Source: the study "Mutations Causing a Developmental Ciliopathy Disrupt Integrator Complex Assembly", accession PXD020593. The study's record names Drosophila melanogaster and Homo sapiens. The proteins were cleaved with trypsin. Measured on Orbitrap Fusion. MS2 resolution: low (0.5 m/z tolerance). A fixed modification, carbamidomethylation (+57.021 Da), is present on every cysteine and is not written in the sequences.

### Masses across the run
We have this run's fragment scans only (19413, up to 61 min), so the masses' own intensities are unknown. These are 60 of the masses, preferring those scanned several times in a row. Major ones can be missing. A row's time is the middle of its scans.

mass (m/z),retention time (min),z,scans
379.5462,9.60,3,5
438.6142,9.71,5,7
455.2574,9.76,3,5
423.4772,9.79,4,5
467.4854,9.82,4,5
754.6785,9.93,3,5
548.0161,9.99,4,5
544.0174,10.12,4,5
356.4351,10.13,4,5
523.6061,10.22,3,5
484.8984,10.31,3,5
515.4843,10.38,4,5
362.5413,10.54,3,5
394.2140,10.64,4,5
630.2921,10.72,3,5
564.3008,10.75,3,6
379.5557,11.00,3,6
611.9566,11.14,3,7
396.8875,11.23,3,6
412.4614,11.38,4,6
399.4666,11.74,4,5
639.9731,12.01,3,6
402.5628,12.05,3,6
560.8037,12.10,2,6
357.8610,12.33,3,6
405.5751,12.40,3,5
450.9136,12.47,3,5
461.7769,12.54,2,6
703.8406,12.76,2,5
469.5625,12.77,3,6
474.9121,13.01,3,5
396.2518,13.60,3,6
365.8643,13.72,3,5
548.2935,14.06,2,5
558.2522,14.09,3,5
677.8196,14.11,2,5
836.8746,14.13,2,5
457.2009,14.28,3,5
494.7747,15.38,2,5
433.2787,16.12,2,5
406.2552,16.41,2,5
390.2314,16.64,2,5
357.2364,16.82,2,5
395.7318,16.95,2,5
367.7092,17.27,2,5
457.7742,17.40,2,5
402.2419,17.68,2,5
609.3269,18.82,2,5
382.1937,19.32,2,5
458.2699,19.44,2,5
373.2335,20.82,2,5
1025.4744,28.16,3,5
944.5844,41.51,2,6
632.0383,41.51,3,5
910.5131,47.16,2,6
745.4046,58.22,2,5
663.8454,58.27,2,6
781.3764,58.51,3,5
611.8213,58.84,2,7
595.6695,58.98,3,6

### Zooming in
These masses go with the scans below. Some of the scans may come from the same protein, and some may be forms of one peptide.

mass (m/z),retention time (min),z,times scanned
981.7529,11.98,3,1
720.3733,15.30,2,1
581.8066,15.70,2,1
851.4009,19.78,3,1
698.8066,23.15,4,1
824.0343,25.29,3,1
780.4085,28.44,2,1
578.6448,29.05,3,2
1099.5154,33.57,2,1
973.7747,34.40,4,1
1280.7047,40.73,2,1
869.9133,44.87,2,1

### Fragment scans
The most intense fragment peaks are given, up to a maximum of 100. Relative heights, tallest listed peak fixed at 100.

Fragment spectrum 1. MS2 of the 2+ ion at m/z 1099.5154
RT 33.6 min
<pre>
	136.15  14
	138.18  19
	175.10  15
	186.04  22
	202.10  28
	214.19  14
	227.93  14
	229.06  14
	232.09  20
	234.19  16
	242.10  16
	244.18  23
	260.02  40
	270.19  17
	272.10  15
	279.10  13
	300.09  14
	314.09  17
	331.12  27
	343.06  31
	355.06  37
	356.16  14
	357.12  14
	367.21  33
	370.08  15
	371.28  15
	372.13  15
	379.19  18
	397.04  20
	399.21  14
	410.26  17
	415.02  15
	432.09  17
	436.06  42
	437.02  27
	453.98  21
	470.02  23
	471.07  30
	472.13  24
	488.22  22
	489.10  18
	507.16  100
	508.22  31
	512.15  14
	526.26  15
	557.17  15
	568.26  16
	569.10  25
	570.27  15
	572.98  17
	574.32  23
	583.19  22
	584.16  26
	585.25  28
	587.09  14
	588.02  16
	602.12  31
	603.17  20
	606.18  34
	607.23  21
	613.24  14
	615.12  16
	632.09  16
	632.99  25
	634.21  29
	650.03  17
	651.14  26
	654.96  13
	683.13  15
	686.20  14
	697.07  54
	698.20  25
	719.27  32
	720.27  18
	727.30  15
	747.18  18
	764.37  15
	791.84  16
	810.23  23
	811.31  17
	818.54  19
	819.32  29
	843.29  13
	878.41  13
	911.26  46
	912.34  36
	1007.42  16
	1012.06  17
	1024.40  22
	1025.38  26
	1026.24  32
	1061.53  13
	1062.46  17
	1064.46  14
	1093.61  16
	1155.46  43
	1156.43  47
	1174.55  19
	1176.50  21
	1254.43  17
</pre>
What it could be:
1. DGSLN(deam)YIEENDEVLVAGFGR | 98%
From: Small ribosomal subunit protein uS12 (RpS23, Q8T3U2)
Fragment matches:
| m/z | ion |
|---|---|
| 175.10 | y1 |
| 232.09 | y2 |
| 260.02 | b3 |
| 355.06 | b4-18 |
| 379.19 | y3 |
| 436.06 | y4 |
| 470.02 | b5-18 |
| 471.07 | b5-17 |
| 488.22 | b5 |
| 507.16 | y5 |
| 508.22 | y5 13C |
| 606.18 | y6 |
| 651.14 | b6 |
| 719.27 | y7 |
| 720.27 | y7 13C |
| 747.18 | b7-17 |
| 764.37 | b7 |
| 1062.46 | y10 |
| 1176.50 | y11 |

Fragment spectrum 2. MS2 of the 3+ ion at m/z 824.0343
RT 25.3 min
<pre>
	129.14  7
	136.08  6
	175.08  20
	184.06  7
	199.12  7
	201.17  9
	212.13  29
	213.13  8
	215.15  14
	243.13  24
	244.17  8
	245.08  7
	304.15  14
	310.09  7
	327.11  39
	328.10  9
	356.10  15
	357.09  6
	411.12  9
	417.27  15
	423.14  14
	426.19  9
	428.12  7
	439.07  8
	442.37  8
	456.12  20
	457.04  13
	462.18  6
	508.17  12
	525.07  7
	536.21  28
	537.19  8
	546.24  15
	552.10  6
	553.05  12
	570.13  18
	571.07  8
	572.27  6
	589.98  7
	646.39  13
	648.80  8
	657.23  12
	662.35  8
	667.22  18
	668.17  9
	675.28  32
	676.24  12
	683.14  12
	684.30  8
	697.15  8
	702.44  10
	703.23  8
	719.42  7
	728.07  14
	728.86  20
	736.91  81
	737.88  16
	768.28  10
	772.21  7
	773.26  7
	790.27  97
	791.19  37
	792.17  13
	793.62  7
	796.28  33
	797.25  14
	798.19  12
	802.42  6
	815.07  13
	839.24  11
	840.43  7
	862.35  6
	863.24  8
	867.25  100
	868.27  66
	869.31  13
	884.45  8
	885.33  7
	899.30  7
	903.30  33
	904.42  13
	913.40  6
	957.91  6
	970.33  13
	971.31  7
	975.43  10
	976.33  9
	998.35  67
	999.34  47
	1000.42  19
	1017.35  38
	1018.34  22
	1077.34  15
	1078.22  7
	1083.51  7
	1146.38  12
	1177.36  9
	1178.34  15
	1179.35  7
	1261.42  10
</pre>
What it could be:
1. AVDHLMEAMPNDENIDEELER | 99%
From: Double-strand break repair protein (mre11, Q9XYZ4)
Fragment matches:
| m/z | ion |
|---|---|
| 175.08 | y1 |
| 212.13 | b4(2+) |
| 304.15 | y2 |
| 417.27 | y3 |
| 423.14 | b4 |
| 508.17 | a5 |
| 536.21 | b5 |
| 537.19 | b5 13C |
| 546.24 | y4 |
| 657.23 | y5-18 |
| 667.22 | b6 |
| 668.17 | b6 13C |
| 675.28 | y5 |
| 676.24 | y5 13C |
| 736.91 | y12(2+) |
| 768.28 | a7 |
| 772.21 | y6-18 |
| 790.27 | y6 |
| 791.19 | y6 13C |
| 796.28 | b7 |
| 797.25 | b7 13C |
| 802.42 | y13(2+) |
| 867.25 | b8 |
| 868.27 | b8 13C |
| 903.30 | y7 |
| 904.42 | y7 13C |
| 970.33 | a9 |
| 998.35 | b9 |
| 999.34 | b9 13C |
| 1017.35 | y8 |
| 1018.34 | y8 13C |
| 1146.38 | y9 |
| 1261.42 | y10 |

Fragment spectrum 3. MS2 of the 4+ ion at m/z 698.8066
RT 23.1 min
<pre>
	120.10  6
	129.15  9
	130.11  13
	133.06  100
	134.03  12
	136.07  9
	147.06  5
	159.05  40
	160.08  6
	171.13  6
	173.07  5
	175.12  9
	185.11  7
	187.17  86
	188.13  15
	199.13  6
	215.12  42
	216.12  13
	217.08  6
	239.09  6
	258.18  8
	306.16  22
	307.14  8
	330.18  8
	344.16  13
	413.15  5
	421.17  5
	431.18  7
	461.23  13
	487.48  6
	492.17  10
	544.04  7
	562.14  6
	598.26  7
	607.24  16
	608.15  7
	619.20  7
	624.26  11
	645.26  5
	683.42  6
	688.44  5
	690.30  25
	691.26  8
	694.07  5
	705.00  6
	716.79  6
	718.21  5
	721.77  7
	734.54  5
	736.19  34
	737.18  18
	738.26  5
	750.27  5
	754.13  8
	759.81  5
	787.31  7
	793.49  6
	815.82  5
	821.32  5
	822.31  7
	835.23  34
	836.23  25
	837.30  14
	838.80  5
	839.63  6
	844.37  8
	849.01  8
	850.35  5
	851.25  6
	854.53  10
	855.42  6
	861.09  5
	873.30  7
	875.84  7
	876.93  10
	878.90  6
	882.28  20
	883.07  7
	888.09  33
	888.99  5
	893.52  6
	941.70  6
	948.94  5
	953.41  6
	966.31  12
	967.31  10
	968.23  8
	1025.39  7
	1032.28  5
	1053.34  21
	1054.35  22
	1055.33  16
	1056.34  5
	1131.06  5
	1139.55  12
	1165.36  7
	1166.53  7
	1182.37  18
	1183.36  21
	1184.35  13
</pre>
What it could be: unidentified

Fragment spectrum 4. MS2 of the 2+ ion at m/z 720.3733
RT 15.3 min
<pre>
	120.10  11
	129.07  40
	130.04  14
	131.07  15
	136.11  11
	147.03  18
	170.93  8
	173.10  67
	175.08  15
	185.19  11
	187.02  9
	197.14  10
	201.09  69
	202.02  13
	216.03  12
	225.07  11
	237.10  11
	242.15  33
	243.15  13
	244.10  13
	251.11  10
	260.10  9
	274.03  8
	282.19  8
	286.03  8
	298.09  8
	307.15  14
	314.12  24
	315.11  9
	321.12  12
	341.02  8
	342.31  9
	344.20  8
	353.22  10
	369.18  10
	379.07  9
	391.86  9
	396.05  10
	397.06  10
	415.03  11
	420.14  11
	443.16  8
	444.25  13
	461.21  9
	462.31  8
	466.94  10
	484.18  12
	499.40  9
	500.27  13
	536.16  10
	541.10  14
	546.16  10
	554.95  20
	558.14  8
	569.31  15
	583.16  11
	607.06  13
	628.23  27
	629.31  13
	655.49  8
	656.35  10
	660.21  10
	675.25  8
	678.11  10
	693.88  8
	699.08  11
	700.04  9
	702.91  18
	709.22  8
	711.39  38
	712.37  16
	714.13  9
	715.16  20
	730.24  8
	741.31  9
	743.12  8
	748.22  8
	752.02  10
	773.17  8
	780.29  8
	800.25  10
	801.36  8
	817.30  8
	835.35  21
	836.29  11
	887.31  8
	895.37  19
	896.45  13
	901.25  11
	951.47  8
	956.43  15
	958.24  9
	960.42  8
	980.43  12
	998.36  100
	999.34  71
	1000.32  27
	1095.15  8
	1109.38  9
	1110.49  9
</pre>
What it could be:
1. TVLQPTTASGYSSK | 99%
From: Clock interacting protein circadian, isoform A (Cipc, Q95R29)
Fragment matches:
| m/z | ion |
|---|---|
| 129.07 | y1-18 |
| 136.11 | Y immonium |
| 147.03 | y1 |
| 173.10 | a2 |
| 201.09 | b2 |
| 216.03 | y2-18 |
| 314.12 | b3 |
| 321.12 | y3 |
| 484.18 | y4 |
| 541.10 | y5 |
| 628.23 | y6 |
| 629.31 | y6 13C |
| 711.39 | p-18(2+) |
| 741.31 | b7 |
| 800.25 | y8 |
| 901.25 | y9 |
| 956.43 | b10 |
| 980.43 | y10-18 |
| 998.36 | y10 |
| 999.34 | y10 13C |

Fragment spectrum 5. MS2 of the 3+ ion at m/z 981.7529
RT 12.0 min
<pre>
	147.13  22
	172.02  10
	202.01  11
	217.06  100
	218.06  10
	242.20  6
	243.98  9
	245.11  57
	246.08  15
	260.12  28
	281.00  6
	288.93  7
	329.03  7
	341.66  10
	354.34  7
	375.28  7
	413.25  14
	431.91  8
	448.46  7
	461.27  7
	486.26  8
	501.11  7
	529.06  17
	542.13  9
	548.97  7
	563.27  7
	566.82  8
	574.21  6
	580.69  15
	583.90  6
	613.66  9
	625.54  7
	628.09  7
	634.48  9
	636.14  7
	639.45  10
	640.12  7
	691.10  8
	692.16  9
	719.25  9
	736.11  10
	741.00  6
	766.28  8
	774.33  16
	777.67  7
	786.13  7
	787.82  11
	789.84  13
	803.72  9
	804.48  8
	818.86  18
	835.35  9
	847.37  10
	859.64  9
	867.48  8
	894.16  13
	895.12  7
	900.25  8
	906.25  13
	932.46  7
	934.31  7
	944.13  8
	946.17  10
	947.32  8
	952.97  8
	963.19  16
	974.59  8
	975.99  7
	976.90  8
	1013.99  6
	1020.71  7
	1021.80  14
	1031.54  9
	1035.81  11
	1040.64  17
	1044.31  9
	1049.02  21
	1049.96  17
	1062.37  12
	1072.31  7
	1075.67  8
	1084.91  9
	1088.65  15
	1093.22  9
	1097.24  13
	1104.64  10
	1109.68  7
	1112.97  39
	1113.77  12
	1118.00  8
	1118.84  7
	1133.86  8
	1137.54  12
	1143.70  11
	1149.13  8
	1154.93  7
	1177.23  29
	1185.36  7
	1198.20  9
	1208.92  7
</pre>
What it could be:
1. MIVSCGAGAGNNSSNSSSSNNSSHSSSDIK | 99%
From: Capicua, isoform G (cic, A0A0B4KGD7)
Fragment matches:
| m/z | ion |
|---|---|
| 147.13 | y1 |
| 217.06 | a2 |
| 242.20 | y2-18 |
| 245.11 | b2 |
| 260.12 | y2 |
| 375.28 | y3 |
| 413.25 | b4-18 |
| 719.25 | b7 |
| 847.37 | b9 |
| 867.48 | y27(3+) |
| 906.25 | y18(2+) |
| 1049.02 | y21(2+) |
| 1084.91 | y22(2+) |
| 1112.97 | y23(2+) |
| 1177.23 | y25(2+) |
| 1198.20 | b25(2+) |

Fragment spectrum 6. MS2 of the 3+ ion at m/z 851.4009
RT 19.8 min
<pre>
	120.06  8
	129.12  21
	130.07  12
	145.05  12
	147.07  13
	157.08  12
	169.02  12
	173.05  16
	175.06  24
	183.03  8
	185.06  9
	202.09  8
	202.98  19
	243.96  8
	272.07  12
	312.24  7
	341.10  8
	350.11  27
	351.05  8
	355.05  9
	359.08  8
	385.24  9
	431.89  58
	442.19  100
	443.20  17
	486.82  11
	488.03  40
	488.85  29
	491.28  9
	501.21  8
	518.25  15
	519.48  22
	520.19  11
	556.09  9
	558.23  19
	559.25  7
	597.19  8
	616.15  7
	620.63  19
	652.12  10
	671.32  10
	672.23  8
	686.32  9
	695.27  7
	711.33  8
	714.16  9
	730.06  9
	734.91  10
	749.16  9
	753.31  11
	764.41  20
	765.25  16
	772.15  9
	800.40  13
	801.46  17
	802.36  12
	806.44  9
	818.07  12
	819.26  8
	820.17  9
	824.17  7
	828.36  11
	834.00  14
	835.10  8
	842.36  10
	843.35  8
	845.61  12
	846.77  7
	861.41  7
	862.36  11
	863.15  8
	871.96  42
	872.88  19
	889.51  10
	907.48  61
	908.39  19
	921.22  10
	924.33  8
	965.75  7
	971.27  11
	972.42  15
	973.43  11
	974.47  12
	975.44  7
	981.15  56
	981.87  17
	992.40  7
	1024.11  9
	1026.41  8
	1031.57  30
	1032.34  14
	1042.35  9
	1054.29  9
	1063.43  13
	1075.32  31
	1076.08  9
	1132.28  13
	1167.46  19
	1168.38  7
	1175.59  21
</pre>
What it could be:
1. TTSNSTFASQATDSDERPVDPLGR | 99%
From: FI05912p (Dmel\CG4853, A1ZAU6)
Fragment matches:
| m/z | ion |
|---|---|
| 120.06 | F immonium |
| 157.08 | y1-18 |
| 175.06 | y1 |
| 185.06 | b2-18 |
| 202.98 | b2 |
| 272.07 | b3-18 |
| 442.19 | y4 |
| 443.20 | y4 13C |
| 491.28 | b5 |
| 753.31 | y7 |
| 764.41 | y14(2+) |
| 828.36 | y15(2+) |
| 845.61 | p-18(3+) |
| 871.96 | y16(2+) |
| 907.48 | y17(2+) |
| 981.15 | y18(2+) |
| 1031.57 | y19(2+) |
| 1075.32 | y20(2+) |
| 1132.28 | y21(2+) |
| 1175.59 | y22(2+) |

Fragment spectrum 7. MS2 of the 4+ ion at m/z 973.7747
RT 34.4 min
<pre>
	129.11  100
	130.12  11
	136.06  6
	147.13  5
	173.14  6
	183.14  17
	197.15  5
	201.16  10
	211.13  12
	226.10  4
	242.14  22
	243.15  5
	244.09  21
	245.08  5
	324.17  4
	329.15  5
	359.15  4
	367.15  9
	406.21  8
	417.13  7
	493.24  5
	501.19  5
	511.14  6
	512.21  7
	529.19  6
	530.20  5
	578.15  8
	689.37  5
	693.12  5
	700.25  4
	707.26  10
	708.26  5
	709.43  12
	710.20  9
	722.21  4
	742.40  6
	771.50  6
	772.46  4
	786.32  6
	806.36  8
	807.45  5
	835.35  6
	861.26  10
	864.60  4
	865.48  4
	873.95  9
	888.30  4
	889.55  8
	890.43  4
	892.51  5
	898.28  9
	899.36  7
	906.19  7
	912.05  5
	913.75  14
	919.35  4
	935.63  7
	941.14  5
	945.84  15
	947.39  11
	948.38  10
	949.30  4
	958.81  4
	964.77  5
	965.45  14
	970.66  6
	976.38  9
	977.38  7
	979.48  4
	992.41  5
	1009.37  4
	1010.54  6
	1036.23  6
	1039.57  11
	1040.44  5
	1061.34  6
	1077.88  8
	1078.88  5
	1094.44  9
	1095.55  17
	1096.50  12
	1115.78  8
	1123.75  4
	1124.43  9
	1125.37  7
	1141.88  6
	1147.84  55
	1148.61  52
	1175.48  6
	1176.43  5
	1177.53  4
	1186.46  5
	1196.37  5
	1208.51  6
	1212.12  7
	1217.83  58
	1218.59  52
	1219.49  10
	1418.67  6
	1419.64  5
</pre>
What it could be:
1. LKPLPLETVRPFVFESVVLADHADELGLVEGDASTK | 98%
From: a variant or close relative of Double-strand break repair protein (mre11, Q9XYZ4)
Fragment matches:
| m/z | ion |
|---|---|
| 129.11 | y1-18 |
| 147.13 | y1 |
| 242.14 | b2 |
| 406.21 | y4 |
| 578.15 | y6 |
| 689.37 | y7-18 |
| 707.26 | y7 |
| 708.26 | y7 13C |
| 709.43 | y21(3+) |
| 806.36 | y8 |
| 807.45 | y8 13C |
| 892.51 | b8 |
| 919.35 | y9 |
| 970.66 | y19(2+) |
| 976.38 | y10 |
| 977.38 | y10 13C |
| 1147.84 | y32(3+) or b10 |
| 1217.83 | y34(3+) |

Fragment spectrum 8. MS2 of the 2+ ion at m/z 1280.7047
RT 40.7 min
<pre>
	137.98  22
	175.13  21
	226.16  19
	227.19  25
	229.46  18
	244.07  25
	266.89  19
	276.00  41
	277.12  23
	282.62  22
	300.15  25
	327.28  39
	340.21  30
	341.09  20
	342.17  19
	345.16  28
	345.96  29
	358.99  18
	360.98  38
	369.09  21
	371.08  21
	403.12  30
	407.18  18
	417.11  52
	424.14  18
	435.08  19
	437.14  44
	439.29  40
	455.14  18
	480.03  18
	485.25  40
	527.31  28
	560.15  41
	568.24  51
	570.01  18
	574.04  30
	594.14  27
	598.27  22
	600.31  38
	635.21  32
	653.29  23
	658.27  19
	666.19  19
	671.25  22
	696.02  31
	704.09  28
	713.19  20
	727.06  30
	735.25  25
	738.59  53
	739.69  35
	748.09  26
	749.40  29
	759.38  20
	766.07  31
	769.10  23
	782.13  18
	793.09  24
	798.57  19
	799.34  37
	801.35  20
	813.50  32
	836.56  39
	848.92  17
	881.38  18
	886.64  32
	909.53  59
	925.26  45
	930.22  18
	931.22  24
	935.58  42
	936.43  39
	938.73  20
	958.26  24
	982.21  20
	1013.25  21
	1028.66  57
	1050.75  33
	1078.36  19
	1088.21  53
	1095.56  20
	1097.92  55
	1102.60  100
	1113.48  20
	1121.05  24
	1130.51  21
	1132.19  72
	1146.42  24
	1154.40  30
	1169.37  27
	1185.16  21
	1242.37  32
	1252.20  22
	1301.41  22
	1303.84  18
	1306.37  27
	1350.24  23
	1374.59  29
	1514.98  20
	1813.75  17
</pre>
What it could be:
1. QVLLMYPIMSTGNTVLQAVNVLR | 90%
From: Uracil phosphoribosyltransferase homolog (kri, M9PHI7)
Fragment matches:
| m/z | ion |
|---|---|
| 175.13 | y1 |
| 568.24 | b5-17 |
| 600.31 | y5 |
| 653.29 | y6-18 |
| 671.25 | y6 |
| 799.34 | y7 |
| 1095.56 | y10-17 |

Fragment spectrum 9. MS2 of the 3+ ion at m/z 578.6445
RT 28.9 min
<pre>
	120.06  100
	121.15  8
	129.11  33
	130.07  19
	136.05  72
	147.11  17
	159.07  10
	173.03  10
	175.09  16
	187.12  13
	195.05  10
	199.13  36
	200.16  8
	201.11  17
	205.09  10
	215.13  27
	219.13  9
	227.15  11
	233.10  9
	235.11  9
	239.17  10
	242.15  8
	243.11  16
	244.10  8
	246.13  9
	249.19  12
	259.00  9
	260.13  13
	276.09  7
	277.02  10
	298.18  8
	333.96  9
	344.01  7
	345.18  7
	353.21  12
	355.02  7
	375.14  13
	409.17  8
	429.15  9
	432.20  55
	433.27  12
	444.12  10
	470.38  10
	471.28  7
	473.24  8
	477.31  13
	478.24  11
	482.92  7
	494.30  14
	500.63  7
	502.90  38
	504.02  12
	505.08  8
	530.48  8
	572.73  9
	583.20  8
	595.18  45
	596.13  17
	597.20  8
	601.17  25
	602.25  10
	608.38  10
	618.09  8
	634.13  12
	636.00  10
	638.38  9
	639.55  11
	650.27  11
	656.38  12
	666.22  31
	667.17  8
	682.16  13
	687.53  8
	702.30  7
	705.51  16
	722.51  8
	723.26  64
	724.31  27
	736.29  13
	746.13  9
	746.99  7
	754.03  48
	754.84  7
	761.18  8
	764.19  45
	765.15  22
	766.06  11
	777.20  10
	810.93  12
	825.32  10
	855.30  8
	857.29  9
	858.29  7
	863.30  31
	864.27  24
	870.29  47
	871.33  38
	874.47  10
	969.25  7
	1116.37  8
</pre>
What it could be:
1. LEEFVEILEKDELK | 99%
From: FI05912p (Dmel\CG4853, A1ZAU6)
Fragment matches:
| m/z | ion |
|---|---|
| 120.06 | F immonium |
| 129.11 | y1-18 |
| 147.11 | y1 |
| 215.13 | a2 |
| 242.15 | y2-18 |
| 243.11 | b2 |
| 260.13 | y2 |
| 494.30 | y8(2+) |
| 572.73 | p-18(3+) |
| 608.38 | y10(2+) |
| 682.16 | y11(2+) |
| 810.93 | y13(2+) |
| 874.47 | y7 |

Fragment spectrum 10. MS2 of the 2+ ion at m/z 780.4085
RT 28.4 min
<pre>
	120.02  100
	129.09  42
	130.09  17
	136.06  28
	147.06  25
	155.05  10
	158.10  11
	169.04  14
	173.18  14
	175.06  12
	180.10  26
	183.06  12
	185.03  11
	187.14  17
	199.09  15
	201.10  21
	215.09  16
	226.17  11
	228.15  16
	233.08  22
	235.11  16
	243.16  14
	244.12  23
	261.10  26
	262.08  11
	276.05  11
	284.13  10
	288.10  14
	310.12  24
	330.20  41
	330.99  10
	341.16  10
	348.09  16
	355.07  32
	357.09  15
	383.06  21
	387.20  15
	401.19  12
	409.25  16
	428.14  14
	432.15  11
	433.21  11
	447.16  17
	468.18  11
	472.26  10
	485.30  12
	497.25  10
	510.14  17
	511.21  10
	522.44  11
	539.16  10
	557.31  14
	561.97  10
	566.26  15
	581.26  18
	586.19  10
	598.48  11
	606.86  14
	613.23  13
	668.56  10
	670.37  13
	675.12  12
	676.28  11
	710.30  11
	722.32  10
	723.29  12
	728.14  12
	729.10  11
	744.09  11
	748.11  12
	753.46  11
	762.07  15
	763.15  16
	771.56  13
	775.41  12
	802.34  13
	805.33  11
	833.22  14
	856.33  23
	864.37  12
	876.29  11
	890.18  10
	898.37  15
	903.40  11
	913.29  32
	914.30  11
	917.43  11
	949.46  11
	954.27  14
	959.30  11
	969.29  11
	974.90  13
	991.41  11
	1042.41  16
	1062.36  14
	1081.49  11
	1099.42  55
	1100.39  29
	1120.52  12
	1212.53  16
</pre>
What it could be:
1. LSFLGEGQFATVYK | 99%
From: Cyclin-dependent kinase 7 (Cdk7, Q24216)
Fragment matches:
| m/z | ion |
|---|---|
| 120.02 | F immonium |
| 129.09 | y1-18 |
| 136.06 | Y immonium |
| 147.06 | y1 |
| 183.06 | b2-18 |
| 201.10 | b2 |
| 310.12 | y2 |
| 330.20 | b3-18 |
| 348.09 | b3 |
| 409.25 | y3 |
| 510.14 | y4 |
| 581.26 | y5 |
| 606.86 | y11(2+) |
| 710.30 | y6-18 |
| 771.56 | p-18(2+) |
| 856.33 | y7 |
| 913.29 | y8 |
| 914.30 | y8 13C |
| 1042.41 | y9 |
| 1099.42 | y10 |
| 1100.39 | y10 13C |
| 1212.53 | y11 |

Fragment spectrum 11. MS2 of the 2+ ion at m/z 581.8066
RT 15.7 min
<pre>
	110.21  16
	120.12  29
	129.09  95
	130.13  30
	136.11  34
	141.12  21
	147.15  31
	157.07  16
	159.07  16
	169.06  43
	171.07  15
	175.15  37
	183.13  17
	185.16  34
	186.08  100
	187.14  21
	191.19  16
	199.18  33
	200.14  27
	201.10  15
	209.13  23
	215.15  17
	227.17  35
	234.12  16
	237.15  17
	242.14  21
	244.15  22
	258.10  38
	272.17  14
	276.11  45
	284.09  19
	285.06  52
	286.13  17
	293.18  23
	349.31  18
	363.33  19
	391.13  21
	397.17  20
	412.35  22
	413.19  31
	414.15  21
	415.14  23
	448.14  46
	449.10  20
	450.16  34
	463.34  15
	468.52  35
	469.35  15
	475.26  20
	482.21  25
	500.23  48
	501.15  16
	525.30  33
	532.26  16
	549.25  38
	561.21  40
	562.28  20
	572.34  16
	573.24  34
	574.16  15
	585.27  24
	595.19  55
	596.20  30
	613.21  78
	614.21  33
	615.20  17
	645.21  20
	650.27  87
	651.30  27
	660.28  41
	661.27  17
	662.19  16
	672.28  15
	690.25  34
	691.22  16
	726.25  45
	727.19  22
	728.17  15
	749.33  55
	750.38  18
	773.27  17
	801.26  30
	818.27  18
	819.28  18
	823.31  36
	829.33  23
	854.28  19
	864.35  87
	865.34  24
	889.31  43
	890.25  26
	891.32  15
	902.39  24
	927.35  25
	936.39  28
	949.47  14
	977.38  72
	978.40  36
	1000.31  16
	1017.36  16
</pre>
What it could be:
1. GQLDVTVSSTR | 99%
From: Double-strand break repair protein (mre11, Q9XYZ4)
Fragment matches:
| m/z | ion |
|---|---|
| 157.07 | y1-18 |
| 175.15 | y1 |
| 186.08 | b2 |
| 276.11 | y2 |
| 397.17 | b4-17 |
| 414.15 | b4 |
| 450.16 | y4 |
| 532.26 | y5-17 |
| 549.25 | y5 |
| 650.27 | y6 |
| 651.30 | y6 13C |
| 749.33 | y7 |
| 750.38 | y7 13C |
| 864.35 | y8 |
| 865.34 | y8 13C |
| 977.38 | y9 |
| 978.40 | y9 13C |

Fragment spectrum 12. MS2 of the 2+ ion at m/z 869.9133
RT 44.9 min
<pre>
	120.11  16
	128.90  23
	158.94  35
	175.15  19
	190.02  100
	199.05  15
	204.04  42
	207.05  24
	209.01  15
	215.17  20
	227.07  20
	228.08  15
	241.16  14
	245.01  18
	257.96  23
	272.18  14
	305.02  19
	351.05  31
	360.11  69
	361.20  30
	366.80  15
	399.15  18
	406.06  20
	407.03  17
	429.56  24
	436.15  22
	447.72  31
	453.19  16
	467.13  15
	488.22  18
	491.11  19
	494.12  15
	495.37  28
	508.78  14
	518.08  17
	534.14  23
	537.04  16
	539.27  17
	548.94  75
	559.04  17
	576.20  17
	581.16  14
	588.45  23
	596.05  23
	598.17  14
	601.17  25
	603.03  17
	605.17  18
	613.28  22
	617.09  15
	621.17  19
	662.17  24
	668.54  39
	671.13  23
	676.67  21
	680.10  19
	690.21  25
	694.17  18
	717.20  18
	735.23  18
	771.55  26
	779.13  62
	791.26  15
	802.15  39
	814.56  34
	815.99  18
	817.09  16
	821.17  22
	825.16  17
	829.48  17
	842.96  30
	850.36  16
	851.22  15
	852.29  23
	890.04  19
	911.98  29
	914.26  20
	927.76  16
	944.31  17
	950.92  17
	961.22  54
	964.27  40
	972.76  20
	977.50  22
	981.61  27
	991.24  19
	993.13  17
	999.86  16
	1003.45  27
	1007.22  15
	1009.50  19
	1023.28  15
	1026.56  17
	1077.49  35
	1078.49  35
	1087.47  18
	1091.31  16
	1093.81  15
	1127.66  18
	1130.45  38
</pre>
What it could be:
1. (ac)-M(ox)DEDILNAVESLFGK | 99%
From: FI05912p (Dmel\CG4853, A1ZAU6)
Fragment matches:
| m/z | ion |
|---|---|
| 120.11 | F immonium |
| 128.90 | y1-18 |
| 190.02 | b1 |
| 204.04 | y2 |
| 305.02 | b2 |
| 351.05 | y3 |
| 406.06 | a3 |
| 534.14 | y5-17 |
| 539.27 | y10(2+) |
| 548.94 | b4 |
| 662.17 | b5 |
| 680.10 | y6 |
| 779.13 | y7 |
| 850.36 | y8 |
| 964.27 | y9 |
| 1077.49 | y10 |

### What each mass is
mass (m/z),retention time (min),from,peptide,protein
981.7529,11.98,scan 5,MIVSCGAGAGNNSSNSSSSNNSSHSSSDIK,cic
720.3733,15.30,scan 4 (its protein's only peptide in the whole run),TVLQPTTASGYSSK,Cipc (rests on one peptide)
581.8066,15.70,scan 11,GQLDVTVSSTR,mre11
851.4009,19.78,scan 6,TTSNSTFASQATDSDERPVDPLGR,FI05912p (A1ZAU6)
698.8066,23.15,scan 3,unlabelled,-
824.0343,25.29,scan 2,AVDHLMEAMPNDENIDEELER,mre11
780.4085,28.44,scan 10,LSFLGEGQFATVYK,Cdk7
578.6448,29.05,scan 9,LEEFVEILEKDELK,FI05912p (A1ZAU6)
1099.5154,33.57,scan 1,DGSLN(deam)YIEENDEVLVAGFGR,RpS23
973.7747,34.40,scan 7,LKPLPLETVRPFVFESVVLADHADELGLVEGDASTK,a variant or close relative of mre11
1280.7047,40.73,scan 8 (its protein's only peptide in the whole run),QVLLMYPIMSTGNTVLQAVNVLR,kri (rests on one peptide)
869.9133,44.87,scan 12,(ac)-M(ox)DEDILNAVESLFGK,FI05912p (A1ZAU6)

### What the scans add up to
- Scans 2, 7 and 11: 3 peptides of Double-strand break repair protein (mre11, Q9XYZ4) or of its close relatives.
- Scans 6, 9 and 12: 3 peptides of FI05912p (Dmel\CG4853, A1ZAU6). These scans cover residues 1-15, 153-176 and 456-469 of its 709 residues.